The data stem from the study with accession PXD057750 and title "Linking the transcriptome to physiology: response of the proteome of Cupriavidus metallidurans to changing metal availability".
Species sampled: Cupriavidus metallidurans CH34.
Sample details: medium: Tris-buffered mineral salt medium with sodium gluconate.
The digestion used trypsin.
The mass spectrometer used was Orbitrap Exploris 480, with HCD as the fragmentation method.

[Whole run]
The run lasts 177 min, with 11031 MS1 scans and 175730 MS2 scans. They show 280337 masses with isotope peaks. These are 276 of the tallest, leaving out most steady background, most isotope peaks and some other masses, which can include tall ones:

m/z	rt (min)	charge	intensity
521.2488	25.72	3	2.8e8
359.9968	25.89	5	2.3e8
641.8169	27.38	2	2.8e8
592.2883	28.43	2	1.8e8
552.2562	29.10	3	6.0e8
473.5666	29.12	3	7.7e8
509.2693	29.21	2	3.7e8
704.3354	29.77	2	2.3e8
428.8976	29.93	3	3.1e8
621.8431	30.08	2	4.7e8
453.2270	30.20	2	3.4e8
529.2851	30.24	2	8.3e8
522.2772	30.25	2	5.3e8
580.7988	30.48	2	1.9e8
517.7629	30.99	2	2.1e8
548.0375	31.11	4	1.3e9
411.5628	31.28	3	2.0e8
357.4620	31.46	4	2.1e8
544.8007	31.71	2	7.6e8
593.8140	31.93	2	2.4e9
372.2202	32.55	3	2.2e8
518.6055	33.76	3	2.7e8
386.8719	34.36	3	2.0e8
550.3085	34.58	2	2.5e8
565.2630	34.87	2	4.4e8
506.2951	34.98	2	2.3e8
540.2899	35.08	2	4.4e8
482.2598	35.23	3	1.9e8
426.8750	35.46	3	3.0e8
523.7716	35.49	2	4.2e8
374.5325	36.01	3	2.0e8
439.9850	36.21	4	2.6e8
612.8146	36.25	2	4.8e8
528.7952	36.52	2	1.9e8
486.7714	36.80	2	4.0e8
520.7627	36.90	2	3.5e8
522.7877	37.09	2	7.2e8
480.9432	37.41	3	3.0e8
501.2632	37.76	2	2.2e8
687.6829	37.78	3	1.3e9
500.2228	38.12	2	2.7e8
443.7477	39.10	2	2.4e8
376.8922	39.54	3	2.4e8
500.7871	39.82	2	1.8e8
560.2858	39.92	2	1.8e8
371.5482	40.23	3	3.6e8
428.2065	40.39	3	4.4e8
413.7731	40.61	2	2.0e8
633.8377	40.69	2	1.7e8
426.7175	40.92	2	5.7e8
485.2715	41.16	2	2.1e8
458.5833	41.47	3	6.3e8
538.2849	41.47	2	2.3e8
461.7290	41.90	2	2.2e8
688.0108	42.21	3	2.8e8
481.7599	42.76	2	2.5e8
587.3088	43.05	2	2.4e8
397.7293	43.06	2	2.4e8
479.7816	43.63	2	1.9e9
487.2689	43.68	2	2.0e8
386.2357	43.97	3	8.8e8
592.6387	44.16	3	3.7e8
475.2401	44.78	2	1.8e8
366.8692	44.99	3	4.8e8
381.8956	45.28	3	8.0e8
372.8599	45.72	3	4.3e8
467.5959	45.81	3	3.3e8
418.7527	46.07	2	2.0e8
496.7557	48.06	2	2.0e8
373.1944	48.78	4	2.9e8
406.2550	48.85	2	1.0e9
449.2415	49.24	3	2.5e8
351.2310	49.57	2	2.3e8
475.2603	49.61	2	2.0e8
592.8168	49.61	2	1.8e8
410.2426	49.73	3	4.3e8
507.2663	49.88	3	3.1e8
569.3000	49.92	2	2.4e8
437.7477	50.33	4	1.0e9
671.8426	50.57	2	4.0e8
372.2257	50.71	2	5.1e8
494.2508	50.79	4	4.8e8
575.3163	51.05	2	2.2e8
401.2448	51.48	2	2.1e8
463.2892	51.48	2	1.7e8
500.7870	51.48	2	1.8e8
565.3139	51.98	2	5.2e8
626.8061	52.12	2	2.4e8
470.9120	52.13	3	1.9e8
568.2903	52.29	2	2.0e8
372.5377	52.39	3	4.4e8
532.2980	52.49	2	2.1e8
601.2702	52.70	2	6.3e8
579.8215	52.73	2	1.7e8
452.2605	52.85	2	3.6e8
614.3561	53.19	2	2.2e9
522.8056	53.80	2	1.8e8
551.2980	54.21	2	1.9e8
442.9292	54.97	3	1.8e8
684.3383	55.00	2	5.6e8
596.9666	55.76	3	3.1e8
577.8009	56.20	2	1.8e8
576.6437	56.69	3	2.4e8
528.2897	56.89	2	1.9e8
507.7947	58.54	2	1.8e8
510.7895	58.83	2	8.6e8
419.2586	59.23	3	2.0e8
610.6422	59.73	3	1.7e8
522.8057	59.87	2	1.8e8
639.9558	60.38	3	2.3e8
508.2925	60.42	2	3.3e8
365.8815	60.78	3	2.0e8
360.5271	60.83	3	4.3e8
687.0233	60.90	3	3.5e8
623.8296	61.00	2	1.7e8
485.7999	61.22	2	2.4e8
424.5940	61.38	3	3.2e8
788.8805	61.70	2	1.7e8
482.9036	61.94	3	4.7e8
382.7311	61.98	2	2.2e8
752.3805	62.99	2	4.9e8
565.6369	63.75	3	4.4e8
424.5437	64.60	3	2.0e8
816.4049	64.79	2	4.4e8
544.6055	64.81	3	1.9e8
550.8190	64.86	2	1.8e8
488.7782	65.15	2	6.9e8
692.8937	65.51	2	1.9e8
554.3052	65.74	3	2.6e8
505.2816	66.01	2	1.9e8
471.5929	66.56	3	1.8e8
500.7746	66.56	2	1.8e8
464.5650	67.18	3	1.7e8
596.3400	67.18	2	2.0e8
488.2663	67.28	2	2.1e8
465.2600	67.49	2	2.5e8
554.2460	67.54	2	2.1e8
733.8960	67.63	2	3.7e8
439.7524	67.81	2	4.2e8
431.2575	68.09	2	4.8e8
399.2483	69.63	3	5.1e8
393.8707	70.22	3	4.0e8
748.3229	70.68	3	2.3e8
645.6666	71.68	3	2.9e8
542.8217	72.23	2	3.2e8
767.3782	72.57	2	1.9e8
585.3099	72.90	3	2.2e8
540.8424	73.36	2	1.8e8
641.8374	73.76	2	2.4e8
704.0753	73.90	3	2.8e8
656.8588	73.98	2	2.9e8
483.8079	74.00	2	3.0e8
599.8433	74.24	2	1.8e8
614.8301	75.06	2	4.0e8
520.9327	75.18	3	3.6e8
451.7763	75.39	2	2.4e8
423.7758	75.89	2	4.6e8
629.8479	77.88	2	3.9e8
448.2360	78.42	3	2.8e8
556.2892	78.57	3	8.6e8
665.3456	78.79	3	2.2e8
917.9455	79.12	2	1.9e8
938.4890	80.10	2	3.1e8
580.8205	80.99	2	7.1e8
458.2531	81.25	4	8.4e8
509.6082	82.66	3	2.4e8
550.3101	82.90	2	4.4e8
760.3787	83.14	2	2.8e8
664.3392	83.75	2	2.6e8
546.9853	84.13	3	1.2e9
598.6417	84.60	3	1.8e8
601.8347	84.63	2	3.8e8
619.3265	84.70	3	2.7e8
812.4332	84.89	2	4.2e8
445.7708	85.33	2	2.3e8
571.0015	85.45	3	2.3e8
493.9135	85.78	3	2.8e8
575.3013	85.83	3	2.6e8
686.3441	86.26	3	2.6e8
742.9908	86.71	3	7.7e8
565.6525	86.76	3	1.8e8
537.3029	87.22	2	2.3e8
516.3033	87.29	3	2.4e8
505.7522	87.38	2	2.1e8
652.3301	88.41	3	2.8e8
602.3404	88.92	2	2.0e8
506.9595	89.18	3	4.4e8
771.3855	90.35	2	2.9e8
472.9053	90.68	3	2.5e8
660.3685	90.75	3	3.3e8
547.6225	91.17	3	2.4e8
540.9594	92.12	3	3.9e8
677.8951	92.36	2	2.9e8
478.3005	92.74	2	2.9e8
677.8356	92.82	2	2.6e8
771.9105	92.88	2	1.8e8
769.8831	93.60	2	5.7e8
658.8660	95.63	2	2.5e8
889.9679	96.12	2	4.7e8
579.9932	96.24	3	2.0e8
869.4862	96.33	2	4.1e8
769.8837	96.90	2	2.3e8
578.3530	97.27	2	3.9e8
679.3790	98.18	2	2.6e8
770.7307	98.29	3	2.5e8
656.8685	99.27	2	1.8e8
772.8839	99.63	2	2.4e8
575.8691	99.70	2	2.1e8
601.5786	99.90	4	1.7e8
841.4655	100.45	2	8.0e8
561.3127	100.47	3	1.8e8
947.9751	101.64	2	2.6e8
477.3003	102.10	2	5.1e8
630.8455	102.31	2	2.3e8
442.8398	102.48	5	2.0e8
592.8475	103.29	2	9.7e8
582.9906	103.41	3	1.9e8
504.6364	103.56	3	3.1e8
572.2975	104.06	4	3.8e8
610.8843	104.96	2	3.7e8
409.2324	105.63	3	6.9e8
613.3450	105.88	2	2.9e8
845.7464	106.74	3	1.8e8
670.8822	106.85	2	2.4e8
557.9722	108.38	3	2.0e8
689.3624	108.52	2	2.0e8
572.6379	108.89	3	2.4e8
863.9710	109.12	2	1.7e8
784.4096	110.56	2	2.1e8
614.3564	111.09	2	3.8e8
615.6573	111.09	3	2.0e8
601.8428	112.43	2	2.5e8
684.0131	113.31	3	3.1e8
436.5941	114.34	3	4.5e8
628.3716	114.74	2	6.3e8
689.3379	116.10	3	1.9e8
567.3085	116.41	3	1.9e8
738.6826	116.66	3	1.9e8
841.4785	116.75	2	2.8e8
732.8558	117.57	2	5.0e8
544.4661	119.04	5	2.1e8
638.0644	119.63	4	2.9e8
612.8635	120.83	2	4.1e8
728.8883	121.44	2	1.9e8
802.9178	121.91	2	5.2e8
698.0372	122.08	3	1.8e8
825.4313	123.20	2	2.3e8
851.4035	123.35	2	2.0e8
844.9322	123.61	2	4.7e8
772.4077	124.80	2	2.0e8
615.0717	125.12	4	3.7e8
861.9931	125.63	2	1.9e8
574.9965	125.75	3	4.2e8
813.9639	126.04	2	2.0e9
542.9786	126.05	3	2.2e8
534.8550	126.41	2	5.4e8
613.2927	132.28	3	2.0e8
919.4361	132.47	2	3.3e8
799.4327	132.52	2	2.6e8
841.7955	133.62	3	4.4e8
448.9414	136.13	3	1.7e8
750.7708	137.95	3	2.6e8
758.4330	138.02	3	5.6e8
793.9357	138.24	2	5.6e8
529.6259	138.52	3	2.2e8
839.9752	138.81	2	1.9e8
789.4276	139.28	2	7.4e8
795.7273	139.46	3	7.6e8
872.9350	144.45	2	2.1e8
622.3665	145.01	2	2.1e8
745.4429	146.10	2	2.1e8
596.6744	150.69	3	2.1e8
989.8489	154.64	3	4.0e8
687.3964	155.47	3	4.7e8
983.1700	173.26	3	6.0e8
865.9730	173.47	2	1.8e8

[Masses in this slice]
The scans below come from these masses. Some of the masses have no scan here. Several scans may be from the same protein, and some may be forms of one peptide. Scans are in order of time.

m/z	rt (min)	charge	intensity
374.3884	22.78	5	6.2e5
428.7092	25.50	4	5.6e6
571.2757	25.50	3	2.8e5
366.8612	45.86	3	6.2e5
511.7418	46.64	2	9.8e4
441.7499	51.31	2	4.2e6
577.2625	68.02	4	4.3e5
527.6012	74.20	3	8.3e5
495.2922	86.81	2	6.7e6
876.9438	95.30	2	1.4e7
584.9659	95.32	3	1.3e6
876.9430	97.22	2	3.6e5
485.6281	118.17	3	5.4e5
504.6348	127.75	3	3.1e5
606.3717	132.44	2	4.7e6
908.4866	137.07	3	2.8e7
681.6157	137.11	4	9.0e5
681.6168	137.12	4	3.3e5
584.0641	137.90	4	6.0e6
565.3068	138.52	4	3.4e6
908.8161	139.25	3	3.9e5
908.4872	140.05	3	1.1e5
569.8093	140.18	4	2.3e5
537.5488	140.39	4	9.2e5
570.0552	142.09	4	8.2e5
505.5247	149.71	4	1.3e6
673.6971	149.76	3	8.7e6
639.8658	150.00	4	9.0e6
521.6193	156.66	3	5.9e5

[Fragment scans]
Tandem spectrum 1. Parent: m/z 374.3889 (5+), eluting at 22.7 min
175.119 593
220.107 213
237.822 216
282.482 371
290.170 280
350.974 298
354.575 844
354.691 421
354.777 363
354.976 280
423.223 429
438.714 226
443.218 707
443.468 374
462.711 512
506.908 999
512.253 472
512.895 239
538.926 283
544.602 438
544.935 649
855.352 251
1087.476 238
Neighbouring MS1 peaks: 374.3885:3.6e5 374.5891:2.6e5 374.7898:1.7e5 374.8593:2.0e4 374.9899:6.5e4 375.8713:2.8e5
First choice: VHIDRESGEHETFRR
Confidence: 0.85
Annotated peaks:
| m/z | ion |
|---|---|
| 175.12 | y(1) |
| 282.48 | y(6)³⁺ |
| 290.17 | y(4)²⁺ |
| 354.58 | y(14)⁵⁺ |
| 354.69 | y(5)²⁺ |
| 354.78 | y(14)⁵⁺ M+1 |
| 354.98 | y(14)⁵⁺ M+2 |
| 423.22 | y(6)²⁺ |
| 438.71 | b(8)-H2O²⁺ |
| 506.91 | y(12)³⁺ |
| 512.25 | b(9)²⁺ |
| 544.60 | y(13)³⁺ |
| 544.94 | y(13)³⁺ M+1 |

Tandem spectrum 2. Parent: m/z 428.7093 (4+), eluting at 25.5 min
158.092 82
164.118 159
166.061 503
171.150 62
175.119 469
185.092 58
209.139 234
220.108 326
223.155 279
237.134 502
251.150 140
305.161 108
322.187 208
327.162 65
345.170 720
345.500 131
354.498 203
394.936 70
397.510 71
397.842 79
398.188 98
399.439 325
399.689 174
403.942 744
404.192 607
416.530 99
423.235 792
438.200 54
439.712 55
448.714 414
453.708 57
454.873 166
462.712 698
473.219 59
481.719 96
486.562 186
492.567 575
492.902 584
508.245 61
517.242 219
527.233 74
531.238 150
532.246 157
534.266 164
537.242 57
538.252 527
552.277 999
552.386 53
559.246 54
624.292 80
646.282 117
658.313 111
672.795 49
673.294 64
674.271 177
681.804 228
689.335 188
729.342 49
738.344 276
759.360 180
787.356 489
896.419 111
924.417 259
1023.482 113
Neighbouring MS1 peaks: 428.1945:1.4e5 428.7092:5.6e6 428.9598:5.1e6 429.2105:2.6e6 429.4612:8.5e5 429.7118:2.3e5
Relative to scan 1, the neutral mass is about 156.10 Da lighter. The peaks in common include that scan's y(1). Shifted by that mass, divided by the ion's charge: that scan's y(6)²⁺ to 345.17 (y(5)²⁺ here), y(12)³⁺ to 454.87 (y(11)³⁺ here), y(13)³⁺ to 492.57 (y(12)³⁺ here).
First choice: VHIDRESGEHETFR
Confidence: 0.99
Annotated peaks:
| m/z | ion |
|---|---|
| 158.09 | y(1)-NH3 |
| 175.12 | y(1) |
| 209.14 | a(2) |
| 223.16 | internal HI-CO |
| 237.13 | b(2) |
| 251.15 | internal HI |
| 305.16 | y(2)-NH3 |
| 322.19 | y(2) |
| 345.17 | y(5)²⁺ |
| 403.94 | y(13)⁴⁺ |
| 404.19 | y(13)⁴⁺ M+1 |
| 416.53 | y(10)³⁺ |
| 423.24 | y(3) |
| 438.20 | y(7)²⁺ |
| 454.87 | y(11)³⁺ |
| 481.72 | y(8)²⁺ |
| 492.57 | y(12)³⁺ |
| 492.90 | y(12)³⁺ M+1 |
| 534.27 | y(4)-H2O |
| 538.25 | y(13)³⁺ |
| 552.28 | y(4) |
| 624.29 | y(10)²⁺ |
| 672.80 | y(11)-H2O²⁺ |
| 673.29 | y(11)-NH3²⁺ |
| 681.80 | y(11)²⁺ |
| 689.34 | y(5) |
| 729.34 | y(12)-H2O²⁺ |
| 738.34 | y(12)²⁺ |
| 1023.48 | b(9) |

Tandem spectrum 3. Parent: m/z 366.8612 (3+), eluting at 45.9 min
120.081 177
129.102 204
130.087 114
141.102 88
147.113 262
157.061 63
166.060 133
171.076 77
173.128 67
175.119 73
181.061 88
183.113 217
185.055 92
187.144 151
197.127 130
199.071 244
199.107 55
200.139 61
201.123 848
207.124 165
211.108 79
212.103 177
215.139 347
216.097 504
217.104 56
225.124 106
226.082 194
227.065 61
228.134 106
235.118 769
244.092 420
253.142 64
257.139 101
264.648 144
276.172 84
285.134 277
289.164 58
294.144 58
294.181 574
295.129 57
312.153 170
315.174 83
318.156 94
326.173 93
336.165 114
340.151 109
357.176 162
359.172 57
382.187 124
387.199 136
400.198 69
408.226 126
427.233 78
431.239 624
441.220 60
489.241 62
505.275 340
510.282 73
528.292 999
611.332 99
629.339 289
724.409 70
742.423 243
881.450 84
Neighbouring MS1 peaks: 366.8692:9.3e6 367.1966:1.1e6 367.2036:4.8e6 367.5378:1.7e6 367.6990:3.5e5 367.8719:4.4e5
First choice: VTLNFHPDR
Confidence: 0.90
Annotated peaks:
| m/z | ion |
|---|---|
| 120.08 | Imm-F |
| 173.13 | a(2) |
| 175.12 | y(1) |
| 183.11 | b(2)-H2O |
| 201.12 | b(2) |
| 336.17 | y(5)²⁺ |
| 387.20 | y(3) |
| 441.22 | y(7)-NH3²⁺ |
Looks chimeric with: INELTPHFK (3+), giving y(1) 147.11, b(2) 228.13, y(2) 294.18, b(3) 357.18, y(3) 431.24, y(4) 528.29, y(5) 629.34, y(6) 742.42

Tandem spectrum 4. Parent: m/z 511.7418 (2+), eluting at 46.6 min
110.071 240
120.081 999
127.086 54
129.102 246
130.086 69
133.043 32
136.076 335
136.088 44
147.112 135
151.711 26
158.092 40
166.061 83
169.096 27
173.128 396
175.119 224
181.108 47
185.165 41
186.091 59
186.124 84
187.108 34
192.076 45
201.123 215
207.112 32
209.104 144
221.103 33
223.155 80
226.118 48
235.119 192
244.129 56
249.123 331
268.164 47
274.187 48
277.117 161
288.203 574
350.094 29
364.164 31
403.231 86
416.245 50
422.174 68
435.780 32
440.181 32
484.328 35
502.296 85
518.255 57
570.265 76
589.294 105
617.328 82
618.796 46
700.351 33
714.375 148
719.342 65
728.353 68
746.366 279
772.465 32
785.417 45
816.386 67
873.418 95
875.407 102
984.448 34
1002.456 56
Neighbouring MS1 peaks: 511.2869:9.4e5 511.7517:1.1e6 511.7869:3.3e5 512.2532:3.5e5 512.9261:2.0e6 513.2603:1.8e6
First choice: FEEDVDIR
Confidence: 0.99
Annotated peaks:
| m/z | ion |
|---|---|
| 120.08 | Imm-F |
| 158.09 | y(1)-NH3 |
| 175.12 | y(1) |
| 249.12 | a(2) |
| 277.12 | b(2) |
| 288.20 | y(2) |
| 403.23 | y(3) |
| 502.30 | y(4) |
| 617.33 | y(5) |
| 728.35 | y(6)-H2O |
| 746.37 | y(6) |
| 875.41 | y(7) |

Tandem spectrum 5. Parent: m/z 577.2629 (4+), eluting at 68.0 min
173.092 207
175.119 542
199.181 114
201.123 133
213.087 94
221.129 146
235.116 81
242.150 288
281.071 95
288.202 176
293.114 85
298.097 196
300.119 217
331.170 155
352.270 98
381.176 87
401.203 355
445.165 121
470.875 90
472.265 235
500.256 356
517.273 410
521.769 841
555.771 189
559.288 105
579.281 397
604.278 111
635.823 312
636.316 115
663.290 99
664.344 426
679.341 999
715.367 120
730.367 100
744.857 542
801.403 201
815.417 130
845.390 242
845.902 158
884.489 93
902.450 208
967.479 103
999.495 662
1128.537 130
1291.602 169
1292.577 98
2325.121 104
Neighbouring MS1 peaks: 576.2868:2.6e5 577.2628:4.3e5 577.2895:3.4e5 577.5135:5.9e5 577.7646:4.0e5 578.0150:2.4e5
First choice: ATFC(+57.02)HPDSVYEPTHFGVADR
Confidence: 0.99
Annotated peaks:
| m/z | ion |
|---|---|
| 173.09 | b(2) |
| 175.12 | y(1) |
| 300.12 | b(5)-H2O²⁺ |
| 401.20 | y(7)²⁺ |
| 445.17 | internal FC(+57.02)H |
| 500.26 | y(9)²⁺ |
| 517.27 | y(5) |
| 555.77 | y(10)-H2O²⁺ |
| 664.34 | y(6) |
| 801.40 | y(7) |
| 845.39 | y(15)²⁺ |
| 902.45 | y(8) |
| 999.50 | y(9) |
| 1128.54 | y(10) |
| 1291.60 | y(11) |

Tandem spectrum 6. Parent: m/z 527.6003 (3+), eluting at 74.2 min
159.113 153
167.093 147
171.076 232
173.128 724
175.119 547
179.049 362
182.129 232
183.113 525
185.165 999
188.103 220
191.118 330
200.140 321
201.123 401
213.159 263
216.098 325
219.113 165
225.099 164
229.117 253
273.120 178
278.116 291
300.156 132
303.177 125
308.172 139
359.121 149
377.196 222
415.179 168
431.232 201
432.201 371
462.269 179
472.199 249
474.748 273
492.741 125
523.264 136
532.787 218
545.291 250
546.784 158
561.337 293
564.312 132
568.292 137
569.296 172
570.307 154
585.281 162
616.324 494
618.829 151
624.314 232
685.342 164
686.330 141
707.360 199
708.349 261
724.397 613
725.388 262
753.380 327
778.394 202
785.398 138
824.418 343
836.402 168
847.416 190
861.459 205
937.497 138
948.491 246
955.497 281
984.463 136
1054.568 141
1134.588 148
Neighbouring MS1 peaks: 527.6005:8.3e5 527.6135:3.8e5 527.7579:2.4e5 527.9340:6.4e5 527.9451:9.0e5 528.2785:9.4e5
First choice: NTEVEALAHALPC(+57.02)R
Confidence: 0.99
Annotated peaks:
| m/z | ion |
|---|---|
| 175.12 | y(1) |
| 188.10 | a(2) |
| 216.10 | b(2) |
| 300.16 | y(5)-NH3²⁺ |
| 377.20 | y(6)²⁺ |
| 415.18 | y(3)-NH3 |
| 432.20 | y(3) |
| 545.29 | y(4) |
| 569.30 | y(10)²⁺ |
| 616.32 | y(5) |
| 618.83 | y(11)²⁺ |
| 753.38 | y(6) |
| 824.42 | y(7) |
| 937.50 | y(8) |
Looks chimeric with: QVAFSVSHYVSTVR (3+), giving y(4) 462.27, y(5) 561.34, y(6) 724.40, y(7) 861.46, y(8) 948.49, y(10) 1134.59

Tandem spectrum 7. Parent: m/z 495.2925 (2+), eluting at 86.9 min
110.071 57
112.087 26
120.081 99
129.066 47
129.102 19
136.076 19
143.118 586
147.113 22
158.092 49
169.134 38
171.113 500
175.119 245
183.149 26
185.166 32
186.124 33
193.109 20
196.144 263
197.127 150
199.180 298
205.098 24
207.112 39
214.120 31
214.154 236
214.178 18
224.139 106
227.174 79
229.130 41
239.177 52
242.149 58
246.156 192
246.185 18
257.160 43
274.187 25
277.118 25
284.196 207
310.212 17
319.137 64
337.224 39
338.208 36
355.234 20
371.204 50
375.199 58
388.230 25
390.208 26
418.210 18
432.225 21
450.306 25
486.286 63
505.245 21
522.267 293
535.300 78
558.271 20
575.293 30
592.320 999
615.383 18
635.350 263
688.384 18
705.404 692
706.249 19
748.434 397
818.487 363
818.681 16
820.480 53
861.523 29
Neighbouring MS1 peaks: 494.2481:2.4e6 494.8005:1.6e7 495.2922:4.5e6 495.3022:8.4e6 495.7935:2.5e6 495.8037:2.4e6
First choice: QILLFEAR
Confidence: 0.99
Annotated peaks:
| m/z | ion |
|---|---|
| 112.09 | Imm-R-NH3 |
| 120.08 | Imm-F |
| 158.09 | y(1)-NH3 |
| 175.12 | y(1) |
| 214.15 | a(2) |
| 224.14 | b(2)-H2O |
| 229.13 | y(2)-NH3 |
| 242.15 | b(2) |
| 246.16 | y(2) |
| 337.22 | b(3)-H2O |
| 338.21 | b(3)-NH3 |
| 355.23 | b(3) |
| 375.20 | y(3) |
| 450.31 | b(4)-H2O |
| 486.29 | parent-H2O²⁺ |
| 505.25 | y(4)-NH3 |
| 522.27 | y(4) |
| 615.38 | b(5) |
| 635.35 | y(5) |
| 748.43 | y(6) |
| 861.52 | y(7) |
Looks chimeric with: AVIIGFNVR (2+), giving b(2) 171.11, y(2) 274.19, b(3) 284.20, y(3) 388.23, y(4) 535.30, y(5) 592.32, y(6) 705.40, y(7) 818.49

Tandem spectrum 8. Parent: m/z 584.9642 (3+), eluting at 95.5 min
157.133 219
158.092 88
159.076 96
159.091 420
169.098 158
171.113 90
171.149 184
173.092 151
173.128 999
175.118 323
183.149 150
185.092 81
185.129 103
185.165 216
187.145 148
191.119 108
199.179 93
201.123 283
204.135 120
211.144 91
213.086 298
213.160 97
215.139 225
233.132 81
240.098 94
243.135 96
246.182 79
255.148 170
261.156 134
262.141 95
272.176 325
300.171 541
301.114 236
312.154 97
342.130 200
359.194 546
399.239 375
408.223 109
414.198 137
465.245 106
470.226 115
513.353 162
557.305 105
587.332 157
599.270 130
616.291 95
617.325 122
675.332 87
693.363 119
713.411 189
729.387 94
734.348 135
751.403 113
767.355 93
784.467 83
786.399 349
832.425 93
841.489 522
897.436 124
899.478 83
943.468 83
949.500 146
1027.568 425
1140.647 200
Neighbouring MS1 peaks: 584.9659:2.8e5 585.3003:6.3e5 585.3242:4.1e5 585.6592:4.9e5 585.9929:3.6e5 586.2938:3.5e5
First choice: WLVVPDEQGLQEPDK
Confidence: 0.99
Annotated peaks:
| m/z | ion |
|---|---|
| 159.09 | Imm-W |
| 262.14 | y(2) |
| 272.18 | a(2) |
| 300.17 | b(2) |
| 312.15 | internal VPD |
| 342.13 | internal PDE |
| 359.19 | y(3) |
| 399.24 | b(3) |
| 470.23 | y(4)-H2O |
| 599.27 | y(5)-NH3 |
| 616.29 | y(5) |
| 729.39 | y(6) |
| 786.40 | y(7) |
| 897.44 | y(8)-NH3 |

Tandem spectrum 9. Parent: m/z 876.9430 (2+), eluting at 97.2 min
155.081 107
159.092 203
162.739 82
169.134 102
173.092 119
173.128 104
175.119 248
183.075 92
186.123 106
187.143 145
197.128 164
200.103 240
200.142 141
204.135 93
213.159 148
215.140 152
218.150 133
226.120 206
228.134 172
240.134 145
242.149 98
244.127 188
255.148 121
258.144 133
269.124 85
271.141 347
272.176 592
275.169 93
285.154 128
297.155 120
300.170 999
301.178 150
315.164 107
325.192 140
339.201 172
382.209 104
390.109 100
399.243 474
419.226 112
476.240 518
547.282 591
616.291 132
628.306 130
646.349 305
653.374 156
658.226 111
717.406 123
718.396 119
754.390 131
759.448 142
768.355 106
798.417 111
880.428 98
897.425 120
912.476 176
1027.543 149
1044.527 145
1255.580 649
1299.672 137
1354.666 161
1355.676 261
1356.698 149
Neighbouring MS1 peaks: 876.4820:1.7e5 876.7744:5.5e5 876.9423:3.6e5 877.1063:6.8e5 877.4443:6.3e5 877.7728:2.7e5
Same neutral mass as scan 8, at another charge, but 2 min later. The peaks in common include that scan's b(2), b(3) and y(5).
First choice: WLVVPDEQGLQEPDK
Confidence: 0.90
Annotated peaks:
| m/z | ion |
|---|---|
| 159.09 | Imm-W |
| 244.13 | y(2)-H2O |
| 272.18 | a(2) |
| 300.17 | b(2) |
| 399.24 | b(3) |
| 616.29 | y(5) |
| 897.43 | y(8)-NH3 |
| 1255.58 | y(11) |
| 1354.67 | y(12) |
| 1355.68 | y(12) M+1 |

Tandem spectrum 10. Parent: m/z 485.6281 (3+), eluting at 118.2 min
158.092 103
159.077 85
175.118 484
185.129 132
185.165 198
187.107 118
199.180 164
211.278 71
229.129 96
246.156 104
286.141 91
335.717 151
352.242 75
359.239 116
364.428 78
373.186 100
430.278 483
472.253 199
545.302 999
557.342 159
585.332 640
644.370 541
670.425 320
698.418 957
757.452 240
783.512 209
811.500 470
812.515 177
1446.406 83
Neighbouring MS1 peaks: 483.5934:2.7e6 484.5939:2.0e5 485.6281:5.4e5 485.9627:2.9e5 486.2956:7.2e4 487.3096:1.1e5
First choice: SREVLLLVDALAR
Confidence: 0.99
Annotated peaks:
| m/z | ion |
|---|---|
| 158.09 | y(1)-NH3 |
| 175.12 | y(1) |
| 185.13 | internal AL |
| 229.13 | y(2)-NH3 |
| 246.16 | y(2) |
| 286.14 | internal VDA |
| 359.24 | y(3) |
| 373.19 | b(3) |
| 430.28 | y(4) |
| 472.25 | b(4) |
| 545.30 | y(5) |
| 557.34 | a(5) |
| 585.33 | b(5) |
| 644.37 | y(6) |
| 670.43 | a(6) |
| 698.42 | b(6) |
| 757.45 | y(7) |
| 783.51 | a(7) |
| 811.50 | b(7) |

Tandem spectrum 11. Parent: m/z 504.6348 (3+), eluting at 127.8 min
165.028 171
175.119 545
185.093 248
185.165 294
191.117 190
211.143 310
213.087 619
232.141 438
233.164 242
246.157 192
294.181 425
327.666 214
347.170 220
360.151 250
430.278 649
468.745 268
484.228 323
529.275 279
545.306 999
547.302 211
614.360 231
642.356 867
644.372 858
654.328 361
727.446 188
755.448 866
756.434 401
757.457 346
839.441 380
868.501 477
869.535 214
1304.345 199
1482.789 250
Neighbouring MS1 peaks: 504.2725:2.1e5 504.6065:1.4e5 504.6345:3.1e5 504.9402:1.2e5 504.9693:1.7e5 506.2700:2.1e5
First choice: (+57.02)-SREVLLLVDALAR
Confidence: 0.45
Could also be: SRE(+57.02)VLLLVDALAR, 0.15
Too few site-determining ions to place the modification firmly.
Annotated peaks under the best match:
| m/z | ion |
|---|---|
| 175.12 | y(1) |
| 246.16 | y(2) |
| 430.28 | y(4) |
| 529.28 | b(4) |
| 545.31 | y(5) |
| 614.36 | a(5) |
| 642.36 | b(5) |
| 644.37 | y(6) |
| 727.45 | a(6) |
| 755.45 | b(6) |
| 757.46 | y(7) |

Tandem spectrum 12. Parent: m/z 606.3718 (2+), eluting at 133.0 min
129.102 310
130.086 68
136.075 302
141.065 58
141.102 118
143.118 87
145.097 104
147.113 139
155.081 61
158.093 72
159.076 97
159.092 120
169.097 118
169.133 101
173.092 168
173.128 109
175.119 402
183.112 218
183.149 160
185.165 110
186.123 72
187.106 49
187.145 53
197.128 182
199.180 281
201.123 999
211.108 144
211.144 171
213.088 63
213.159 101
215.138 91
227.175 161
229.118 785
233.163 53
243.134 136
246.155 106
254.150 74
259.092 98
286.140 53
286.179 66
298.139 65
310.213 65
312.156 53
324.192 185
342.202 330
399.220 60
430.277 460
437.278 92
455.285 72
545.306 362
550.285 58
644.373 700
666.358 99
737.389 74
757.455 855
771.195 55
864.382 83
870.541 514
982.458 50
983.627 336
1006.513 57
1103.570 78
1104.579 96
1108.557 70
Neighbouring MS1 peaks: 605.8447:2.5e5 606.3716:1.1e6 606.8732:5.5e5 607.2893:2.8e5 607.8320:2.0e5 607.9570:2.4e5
Relative to scan 10, this peptide measures about 243.13 Da lighter. Shared peaks include that scan's y(1), y(2), y(4), y(5), y(6) and y(7). Moved by the same mass: that scan's b(4) to 229.12 (b(2) here), b(5) to 342.20 (b(3) here), b(6) to 455.29 (b(4) here).
First choice: EVLLLVDALAR
Confidence: 0.99
Annotated peaks:
| m/z | ion |
|---|---|
| 158.09 | y(1)-NH3 |
| 175.12 | y(1) |
| 185.17 | internal VL-CO |
| 199.18 | internal LL-CO |
| 201.12 | a(2) |
| 211.11 | b(2)-H2O |
| 213.16 | internal VL |
| 227.18 | internal LL |
| 229.12 | b(2) |
| 246.16 | y(2) |
| 286.14 | internal VDA |
| 324.19 | b(3)-H2O |
| 342.20 | b(3) |
| 399.22 | internal LVDA |
| 430.28 | y(4) |
| 437.28 | b(4)-H2O |
| 455.29 | b(4) |
| 545.31 | y(5) |
| 644.37 | y(6) |
| 757.46 | y(7) |
| 870.54 | y(8) |
| 983.63 | y(9) |

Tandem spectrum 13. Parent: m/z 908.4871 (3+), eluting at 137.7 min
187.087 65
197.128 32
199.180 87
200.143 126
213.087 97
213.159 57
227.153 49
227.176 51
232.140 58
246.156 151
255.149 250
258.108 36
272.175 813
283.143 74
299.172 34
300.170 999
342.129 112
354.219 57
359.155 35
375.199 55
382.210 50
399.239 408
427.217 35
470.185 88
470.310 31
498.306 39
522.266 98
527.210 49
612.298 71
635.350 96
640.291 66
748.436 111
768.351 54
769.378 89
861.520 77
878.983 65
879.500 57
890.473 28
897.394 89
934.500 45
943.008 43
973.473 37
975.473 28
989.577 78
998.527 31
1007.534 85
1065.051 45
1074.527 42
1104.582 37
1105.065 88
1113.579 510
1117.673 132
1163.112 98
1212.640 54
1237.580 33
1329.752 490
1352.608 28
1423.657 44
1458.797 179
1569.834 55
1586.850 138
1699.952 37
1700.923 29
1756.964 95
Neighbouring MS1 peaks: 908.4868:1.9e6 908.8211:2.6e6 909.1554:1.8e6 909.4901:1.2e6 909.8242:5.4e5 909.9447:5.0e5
Compared with scan 9, this peptide measures about 970.57 Da heavier. The peaks in common include scan 9's b(2) and b(3). Shifted by that mass: that scan's y(5) to 1586.85 (y(13) here).
First choice: WLVVPDEQGLQEPDKQILLFEAR
Confidence: 0.99
Annotated peaks:
| m/z | ion |
|---|---|
| 197.13 | internal VP |
| 199.18 | internal IL-CO |
| 213.09 | internal PD |
| 213.16 | internal LV |
| 227.18 | internal IL |
| 246.16 | y(2) |
| 258.11 | internal EQ |
| 272.18 | a(2) |
| 299.17 | internal QGL |
| 300.17 | b(2) |
| 342.13 | internal PDE |
| 375.20 | y(3) |
| 399.24 | b(3) |
| 470.19 | internal PDEQ |
| 470.31 | a(4) |
| 498.31 | b(4) |
| 522.27 | y(4) |
| 527.21 | internal PDEQG |
| 635.35 | y(5) |
| 640.29 | internal PDEQGL |
| 748.44 | y(6) |
| 861.52 | y(7) |
| 878.98 | y(15)²⁺ |
| 934.50 | y(16)-NH3²⁺ |
| 943.01 | y(16)²⁺ |
| 989.58 | y(8) |
| 998.53 | y(17)-H2O²⁺ |
| 1007.53 | y(17)²⁺ |
| 1065.05 | y(18)²⁺ |
| 1105.07 | y(19)-NH3²⁺ |
| 1113.58 | y(19)²⁺ |
| 1117.67 | y(9) |
| 1163.11 | y(20)²⁺ |
| 1212.64 | y(21)²⁺ |
| 1329.75 | y(11) |
| 1458.80 | y(12) |
| 1569.83 | y(13)-NH3 |
| 1586.85 | y(13) |
| 1699.95 | y(14) |
| 1756.96 | y(15) |

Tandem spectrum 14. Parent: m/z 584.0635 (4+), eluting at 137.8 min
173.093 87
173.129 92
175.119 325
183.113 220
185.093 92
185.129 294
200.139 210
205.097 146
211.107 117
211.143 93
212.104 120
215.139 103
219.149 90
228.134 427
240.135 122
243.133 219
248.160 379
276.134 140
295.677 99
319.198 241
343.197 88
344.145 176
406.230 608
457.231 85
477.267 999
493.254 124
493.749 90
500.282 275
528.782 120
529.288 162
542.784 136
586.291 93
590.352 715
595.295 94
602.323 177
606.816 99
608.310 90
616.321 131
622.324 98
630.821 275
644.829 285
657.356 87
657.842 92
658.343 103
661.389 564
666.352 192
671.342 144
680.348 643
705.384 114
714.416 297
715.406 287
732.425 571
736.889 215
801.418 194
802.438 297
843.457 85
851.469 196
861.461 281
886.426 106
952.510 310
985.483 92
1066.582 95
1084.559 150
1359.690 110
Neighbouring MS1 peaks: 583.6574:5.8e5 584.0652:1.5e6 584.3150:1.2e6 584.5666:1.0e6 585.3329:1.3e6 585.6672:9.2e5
First choice: EKNVDK(+57.02)DVVFGALEAALASATK
Confidence: 0.65
Annotated peaks:
| m/z | ion |
|---|---|
| 173.09 | internal AT |
| 185.13 | internal AL |
| 205.10 | internal FG |
| 215.14 | internal LE-CO |
| 240.14 | b(2)-H2O |
| 243.13 | internal LE |
| 248.16 | y(2) |
| 276.13 | internal FGA |
| 295.68 | y(6)²⁺ |
| 319.20 | y(3) |
| 343.20 | internal ALAS |
| 406.23 | y(4) |
| 477.27 | y(5) |
| 493.25 | b(8)²⁺ |
| 542.78 | b(9)²⁺ |
| 590.35 | y(6) |
| 616.32 | b(10)²⁺ |
| 644.83 | b(11)²⁺ |
| 661.39 | y(7) |
| 671.34 | b(12)-H2O²⁺ |
| 680.35 | b(12)²⁺ |
| 714.42 | y(8)-H2O |
| 715.41 | y(8)-NH3 |
| 732.43 | y(8) |
| 736.89 | b(13)²⁺ |
| 801.42 | b(14)²⁺ |
| 843.46 | y(9)-H2O |
| 861.46 | y(9) |
| 886.43 | b(7) |
| 985.48 | b(8) |
| 1084.56 | b(9) |
| 1359.69 | b(12) |

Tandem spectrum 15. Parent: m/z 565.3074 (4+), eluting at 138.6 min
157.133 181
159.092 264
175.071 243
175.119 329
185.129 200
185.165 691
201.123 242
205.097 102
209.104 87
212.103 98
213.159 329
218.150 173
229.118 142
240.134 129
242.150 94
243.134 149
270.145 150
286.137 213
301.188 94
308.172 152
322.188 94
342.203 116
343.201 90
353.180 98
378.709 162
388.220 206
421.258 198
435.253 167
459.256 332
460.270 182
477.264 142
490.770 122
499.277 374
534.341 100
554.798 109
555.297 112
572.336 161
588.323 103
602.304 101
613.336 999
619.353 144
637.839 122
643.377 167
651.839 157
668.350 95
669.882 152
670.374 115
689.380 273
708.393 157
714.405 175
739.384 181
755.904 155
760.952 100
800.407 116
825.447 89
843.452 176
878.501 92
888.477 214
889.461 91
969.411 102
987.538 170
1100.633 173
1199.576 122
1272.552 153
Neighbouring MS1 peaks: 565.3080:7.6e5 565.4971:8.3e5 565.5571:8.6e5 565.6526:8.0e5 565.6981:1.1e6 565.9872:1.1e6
First choice: EKNVDKDVVFGALEAALASAT(-18.01)K
Confidence: 0.30
Could also be: EKNVDKDVVFGALEAALAS(-18.01)ATK, 0.05
Too few site-determining ions to place the modification firmly.
Annotated peaks under the best match:
| m/z | ion |
|---|---|
| 240.13 | b(2)-H2O |
| 301.19 | y(3) |
| 322.19 | y(7)²⁺ |
| 388.22 | y(4) |
| 459.26 | y(5) |
| 572.34 | y(6) |
| 643.38 | y(7) |
| 651.84 | b(12)²⁺ |
| 708.39 | b(13)²⁺ |
| 714.41 | y(8) |
| 825.45 | y(9)-H2O |
| 843.45 | y(9) |

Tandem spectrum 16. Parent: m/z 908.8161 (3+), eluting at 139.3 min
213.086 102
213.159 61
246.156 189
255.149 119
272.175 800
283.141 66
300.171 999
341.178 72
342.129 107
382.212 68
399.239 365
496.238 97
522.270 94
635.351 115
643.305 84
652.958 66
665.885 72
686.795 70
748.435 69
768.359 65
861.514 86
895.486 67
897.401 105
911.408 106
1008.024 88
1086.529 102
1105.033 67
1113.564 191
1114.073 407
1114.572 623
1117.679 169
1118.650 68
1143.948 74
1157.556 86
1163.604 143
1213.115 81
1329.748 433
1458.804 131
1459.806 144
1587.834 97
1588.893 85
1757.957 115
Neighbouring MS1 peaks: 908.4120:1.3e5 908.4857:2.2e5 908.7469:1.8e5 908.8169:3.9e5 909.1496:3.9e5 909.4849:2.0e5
Relative to scan 13, the neutral mass is about 0.99 Da heavier. Shared peaks include that scan's y(2), y(4), y(5), y(6), y(7), y(9), y(11) and y(12). Shifted by that mass, divided by the ion's charge: that scan's y(13) to 1587.83, y(15) to 1757.96, y(17)²⁺ to 1008.02, y(19)²⁺ to 1114.07, y(20)²⁺ to 1163.60.
First choice: WLVVPDEQGLQ(+0.98)EPDKQILLFEAR
Confidence: 0.90
Could also be: WLVVPDEQ(+0.98)GLQEPDKQILLFEAR, 0.10
Too few site-determining ions to place the modification firmly.
Annotated peaks under the best match:
| m/z | ion |
|---|---|
| 213.09 | internal PD |
| 213.16 | internal LV |
| 246.16 | y(2) |
| 272.18 | a(2) |
| 300.17 | b(2) |
| 342.13 | internal PDE |
| 399.24 | b(3) |
| 522.27 | y(4) |
| 635.35 | y(5) |
| 748.44 | y(6) |
| 861.51 | y(7) |
| 1008.02 | y(17)²⁺ |
| 1114.07 | y(19)²⁺ |
| 1114.57 | y(19)²⁺ M+1 |
| 1117.68 | y(9) |
| 1163.60 | y(20)²⁺ |
| 1213.12 | y(21)²⁺ |
| 1329.75 | y(11) |
| 1458.80 | y(12) |
| 1459.81 | y(12) M+1 |
| 1587.83 | y(13) |
| 1757.96 | y(15) |

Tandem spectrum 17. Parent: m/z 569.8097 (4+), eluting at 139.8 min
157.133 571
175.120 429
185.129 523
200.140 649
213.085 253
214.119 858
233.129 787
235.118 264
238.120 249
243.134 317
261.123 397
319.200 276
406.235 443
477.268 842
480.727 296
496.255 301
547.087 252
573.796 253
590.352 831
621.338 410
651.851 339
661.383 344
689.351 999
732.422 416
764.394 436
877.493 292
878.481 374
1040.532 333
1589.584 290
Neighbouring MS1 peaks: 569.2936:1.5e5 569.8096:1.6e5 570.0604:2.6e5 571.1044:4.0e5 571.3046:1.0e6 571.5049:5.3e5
First choice: EKNVDKDVVFGALEAALASATK
Confidence: 0.90
Annotated peaks:
| m/z | ion |
|---|---|
| 319.20 | y(3) |
| 406.24 | y(4) |
| 477.27 | y(5) |
| 590.35 | y(6) |
| 651.85 | b(12)²⁺ |
| 661.38 | y(7) |
| 732.42 | y(8) |
| 764.39 | b(14)-NH3²⁺ |

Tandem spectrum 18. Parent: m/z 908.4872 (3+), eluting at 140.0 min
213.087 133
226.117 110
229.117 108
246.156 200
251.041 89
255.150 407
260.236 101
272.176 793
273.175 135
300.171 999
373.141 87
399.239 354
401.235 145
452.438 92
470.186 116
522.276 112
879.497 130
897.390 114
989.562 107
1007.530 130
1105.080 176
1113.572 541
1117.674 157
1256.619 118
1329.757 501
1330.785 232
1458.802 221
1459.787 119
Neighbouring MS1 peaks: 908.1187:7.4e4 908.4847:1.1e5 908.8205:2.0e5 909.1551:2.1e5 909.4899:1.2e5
The same precursor as scan 13, but 2 min later. Shared peaks include that scan's b(3), y(2), y(8), y(9), y(11), y(12), y(17)²⁺ and y(19)²⁺.
First choice: WLVVPDEQGLQEPDKQILLFEAR
Confidence: 0.90
Annotated peaks:
| m/z | ion |
|---|---|
| 213.09 | internal PD |
| 246.16 | y(2) |
| 272.18 | a(2) |
| 300.17 | b(2) |
| 399.24 | b(3) |
| 470.19 | internal PDEQ |
| 989.56 | y(8) |
| 1007.53 | y(17)²⁺ |
| 1113.57 | y(19)²⁺ |
| 1117.67 | y(9) |
| 1329.76 | y(11) |
| 1458.80 | y(12) |

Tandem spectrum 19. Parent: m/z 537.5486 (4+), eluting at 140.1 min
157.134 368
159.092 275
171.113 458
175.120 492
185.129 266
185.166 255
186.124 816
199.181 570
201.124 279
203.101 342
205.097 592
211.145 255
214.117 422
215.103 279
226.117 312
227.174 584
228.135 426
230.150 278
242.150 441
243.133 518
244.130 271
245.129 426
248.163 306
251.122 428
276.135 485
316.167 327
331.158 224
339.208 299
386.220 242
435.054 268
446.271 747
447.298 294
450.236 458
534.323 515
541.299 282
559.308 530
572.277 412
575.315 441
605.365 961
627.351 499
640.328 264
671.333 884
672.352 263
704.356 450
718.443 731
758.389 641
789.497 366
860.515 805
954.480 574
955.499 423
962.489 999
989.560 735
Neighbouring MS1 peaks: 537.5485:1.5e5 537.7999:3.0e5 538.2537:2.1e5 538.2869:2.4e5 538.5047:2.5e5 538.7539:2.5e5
First choice: NVDKDVVFGALEAALASATKK
Confidence: 0.99
Annotated peaks:
| m/z | ion |
|---|---|
| 186.12 | a(2) |
| 214.12 | b(2) |
| 242.15 | internal GAL |
| 276.14 | internal FGA |
| 331.16 | internal ASAT |
| 447.30 | y(4) |
| 450.24 | b(8)-H2O²⁺ |
| 534.32 | y(5) |
| 572.28 | b(5) |
| 605.37 | y(6) |
| 671.33 | b(6) |
| 718.44 | y(7) |
| 789.50 | y(8) |
| 860.52 | y(9) |
| 989.56 | y(10) |

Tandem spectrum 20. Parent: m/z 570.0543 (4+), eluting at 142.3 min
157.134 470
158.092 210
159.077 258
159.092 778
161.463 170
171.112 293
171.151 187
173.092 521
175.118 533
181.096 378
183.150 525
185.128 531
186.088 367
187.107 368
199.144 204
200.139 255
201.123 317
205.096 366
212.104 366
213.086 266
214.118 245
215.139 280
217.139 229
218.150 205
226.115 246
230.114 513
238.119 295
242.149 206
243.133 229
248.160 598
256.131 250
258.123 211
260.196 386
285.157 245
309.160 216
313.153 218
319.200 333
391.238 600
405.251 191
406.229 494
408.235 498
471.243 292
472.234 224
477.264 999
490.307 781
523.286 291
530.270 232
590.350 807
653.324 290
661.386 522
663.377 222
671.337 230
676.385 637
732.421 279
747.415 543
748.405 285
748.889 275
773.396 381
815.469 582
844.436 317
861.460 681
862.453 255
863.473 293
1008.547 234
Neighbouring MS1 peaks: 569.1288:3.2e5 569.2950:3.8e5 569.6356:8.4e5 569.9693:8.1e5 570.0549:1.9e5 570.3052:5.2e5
Compared with scan 17, this peptide measures about 0.98 Da heavier. Shared peaks include scan 17's y(3), y(4), y(5), y(6), y(7) and y(8).
First choice: EKN(+0.98)VDKDVVFGALEAALASATK
Confidence: 0.80
Annotated peaks:
| m/z | ion |
|---|---|
| 212.10 | internal ASA-H2O |
| 230.11 | internal ASA |
| 242.15 | internal GAL |
| 248.16 | y(2) |
| 319.20 | y(3) |
| 406.23 | y(4) |
| 472.23 | b(4) |
| 477.26 | y(5) |
| 590.35 | y(6) |
| 661.39 | y(7) |
| 732.42 | y(8) |
| 773.40 | b(14)²⁺ |
| 844.44 | b(16)²⁺ |
| 861.46 | y(9) |

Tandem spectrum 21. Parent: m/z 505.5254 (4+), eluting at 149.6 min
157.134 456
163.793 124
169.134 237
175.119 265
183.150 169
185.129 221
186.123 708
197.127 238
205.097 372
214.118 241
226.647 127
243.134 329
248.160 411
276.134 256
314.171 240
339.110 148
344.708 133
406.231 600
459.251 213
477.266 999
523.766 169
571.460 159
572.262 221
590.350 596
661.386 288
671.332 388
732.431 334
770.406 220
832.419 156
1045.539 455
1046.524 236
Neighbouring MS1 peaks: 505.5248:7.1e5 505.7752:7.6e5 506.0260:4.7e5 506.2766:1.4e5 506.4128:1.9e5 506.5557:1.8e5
Relative to scan 19, the neutral mass is about 128.09 Da lighter. The peaks in common include that scan's b(2) and b(6). Moved by the same mass: scan 19's y(5) to 406.23 (y(4) here), y(6) to 477.27 (y(5) here), y(7) to 590.35 (y(6) here), y(9) to 732.43 (y(8) here).
First choice: NVDKDVVFGALEAALASATK
Confidence: 0.99
Annotated peaks:
| m/z | ion |
|---|---|
| 157.13 | internal AL-CO |
| 185.13 | internal AL |
| 186.12 | a(2) |
| 205.10 | internal FG |
| 214.12 | b(2) |
| 243.13 | internal LE |
| 248.16 | y(2) |
| 276.13 | internal FGA |
| 314.17 | internal DVV |
| 406.23 | y(4) |
| 459.25 | y(5)-H2O |
| 477.27 | y(5) |
| 572.26 | b(5) |
| 590.35 | y(6) |
| 661.39 | y(7) |
| 671.33 | b(6) |
| 732.43 | y(8) |
| 770.41 | b(7) |
| 1045.54 | b(10) |

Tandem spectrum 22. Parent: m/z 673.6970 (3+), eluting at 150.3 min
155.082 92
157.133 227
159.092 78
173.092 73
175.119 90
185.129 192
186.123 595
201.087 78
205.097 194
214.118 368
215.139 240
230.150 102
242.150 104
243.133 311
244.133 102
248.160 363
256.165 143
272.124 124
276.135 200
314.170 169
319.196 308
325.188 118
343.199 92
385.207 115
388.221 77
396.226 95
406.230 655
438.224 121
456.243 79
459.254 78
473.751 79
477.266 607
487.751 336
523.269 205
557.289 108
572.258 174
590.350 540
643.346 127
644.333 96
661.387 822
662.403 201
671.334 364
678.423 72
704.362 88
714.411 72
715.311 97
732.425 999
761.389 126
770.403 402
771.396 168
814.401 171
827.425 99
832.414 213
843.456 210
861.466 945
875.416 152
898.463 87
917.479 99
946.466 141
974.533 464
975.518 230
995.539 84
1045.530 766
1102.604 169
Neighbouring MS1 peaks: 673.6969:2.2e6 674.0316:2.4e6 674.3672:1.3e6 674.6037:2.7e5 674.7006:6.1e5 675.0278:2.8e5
Same neutral mass as scan 21, in a different charge state. The peaks in common include scan 21's b(7), b(10), y(2), y(4), y(5), y(6), y(7) and y(8).
First choice: NVDKDVVFGALEAALASATK
Confidence: 0.99
Annotated peaks:
| m/z | ion |
|---|---|
| 155.08 | internal AT-H2O |
| 157.13 | internal AL-CO |
| 173.09 | internal AT |
| 185.13 | internal AL |
| 186.12 | a(2) |
| 201.09 | internal EA |
| 205.10 | internal FG |
| 214.12 | b(2) |
| 215.14 | internal LE-CO |
| 230.15 | y(2)-H2O |
| 242.15 | internal GAL |
| 243.13 | internal LE |
| 248.16 | y(2) |
| 256.17 | internal AAL |
| 272.12 | internal EAA |
| 276.14 | internal FGA |
| 314.17 | internal DVV |
| 319.20 | y(3) |
| 343.20 | internal VDK |
| 385.21 | internal ALEA |
| 388.22 | y(4)-H2O |
| 406.23 | y(4) |
| 459.25 | y(5)-H2O |
| 477.27 | y(5) |
| 487.75 | b(9)²⁺ |
| 523.27 | b(10)²⁺ |
| 590.35 | y(6) |
| 644.33 | b(12)²⁺ |
| 661.39 | y(7) |
| 671.33 | b(6) |
| 714.41 | y(8)-H2O |
| 732.43 | y(8) |
| 770.40 | b(7) |
| 843.46 | y(9)-H2O |
| 861.47 | y(9) |
| 917.48 | b(8) |
| 1045.53 | b(10) |
| 1102.60 | y(12) |

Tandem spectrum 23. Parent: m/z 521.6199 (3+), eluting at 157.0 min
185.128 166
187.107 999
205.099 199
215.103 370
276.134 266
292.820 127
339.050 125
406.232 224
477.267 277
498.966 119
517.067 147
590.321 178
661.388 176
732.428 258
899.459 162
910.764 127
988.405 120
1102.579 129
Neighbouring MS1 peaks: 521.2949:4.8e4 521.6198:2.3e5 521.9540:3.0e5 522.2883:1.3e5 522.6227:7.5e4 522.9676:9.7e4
Against scan 22, the neutral mass is about 456.23 Da lighter. The peaks in common include scan 22's y(4), y(5), y(7) and y(8). Shifted by that mass: scan 22's b(6) to 215.10 (b(2) here).
First choice: DVVFGALEAALASATK
Confidence: 0.90
Annotated peaks:
| m/z | ion |
|---|---|
| 185.13 | internal AL |
| 187.11 | a(2) |
| 205.10 | internal FG |
| 215.10 | b(2) |
| 276.13 | internal FGA |
| 406.23 | y(4) |
| 477.27 | y(5) |
| 661.39 | y(7) |
| 732.43 | y(8) |

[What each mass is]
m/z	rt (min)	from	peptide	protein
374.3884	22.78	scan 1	VHIDRESGEHETFRR	nusA
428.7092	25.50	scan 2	VHIDRESGEHETFR	nusA
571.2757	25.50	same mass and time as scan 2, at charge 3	VHIDRESGEHETFR	nusA
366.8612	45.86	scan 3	VTLNFHPDR	DUF3626 domain-containing protein (Q1LEE8)
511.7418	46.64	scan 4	FEEDVDIR	nusA
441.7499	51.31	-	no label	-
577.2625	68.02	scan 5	ATFC(+57.02)HPDSVYEPTHFGVADR	DUF3626 domain-containing protein (Q1LEE8)
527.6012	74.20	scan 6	NTEVEALAHALPC(+57.02)R	DUF3626 domain-containing protein (Q1LEE8)
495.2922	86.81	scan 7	QILLFEAR	nusA
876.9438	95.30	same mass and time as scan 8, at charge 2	WLVVPDEQGLQEPDK	nusA
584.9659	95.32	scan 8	WLVVPDEQGLQEPDK	nusA
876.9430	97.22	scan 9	WLVVPDEQGLQEPDK	nusA
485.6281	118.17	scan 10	SREVLLLVDALAR	nusA
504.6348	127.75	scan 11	(+57.02)-SREVLLLVDALAR (only a guess)	nusA, if the peptide is right
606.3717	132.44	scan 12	EVLLLVDALAR	nusA
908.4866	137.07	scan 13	WLVVPDEQGLQEPDKQILLFEAR	nusA
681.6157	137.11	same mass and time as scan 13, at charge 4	WLVVPDEQGLQEPDKQILLFEAR	nusA
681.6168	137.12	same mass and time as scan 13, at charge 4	WLVVPDEQGLQEPDKQILLFEAR	nusA
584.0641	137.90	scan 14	EKNVDK(+57.02)DVVFGALEAALASATK (uncertain)	nusA, if the peptide is right
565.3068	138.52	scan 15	EKNVDKDVVFGALEAALASAT(-18.01)K (only a guess)	nusA, if the peptide is right
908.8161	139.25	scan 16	WLVVPDEQGLQ(+0.98)EPDKQILLFEAR (site uncertain)	nusA
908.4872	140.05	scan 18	WLVVPDEQGLQEPDKQILLFEAR	nusA
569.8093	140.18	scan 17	EKNVDKDVVFGALEAALASATK	nusA
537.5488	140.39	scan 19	NVDKDVVFGALEAALASATKK	nusA
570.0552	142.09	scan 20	EKN(+0.98)VDKDVVFGALEAALASATK (uncertain)	nusA, if the peptide is right
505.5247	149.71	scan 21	NVDKDVVFGALEAALASATK	nusA
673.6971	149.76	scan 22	NVDKDVVFGALEAALASATK	nusA
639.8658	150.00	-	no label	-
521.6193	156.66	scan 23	DVVFGALEAALASATK	nusA

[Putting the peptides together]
- Scans 1, 2, 4, 7, 8, 9, 10, 12, 13, 16, 17, 18, 19, 21, 22 and 23: 12 peptides of Transcription termination/antitermination protein NusA (nusA, Q1LLR5). These scans cover residues 2-37 and 39-84 of its 491 residues. Scans 11, 14, 15 and 20 may belong here too.
- Scans 3, 5 and 6: 3 peptides of DUF3626 domain-containing protein (Rmet_4616, Q1LEE8). These scans cover residues 30-38, 130-149 and 195-208 of its 281 residues.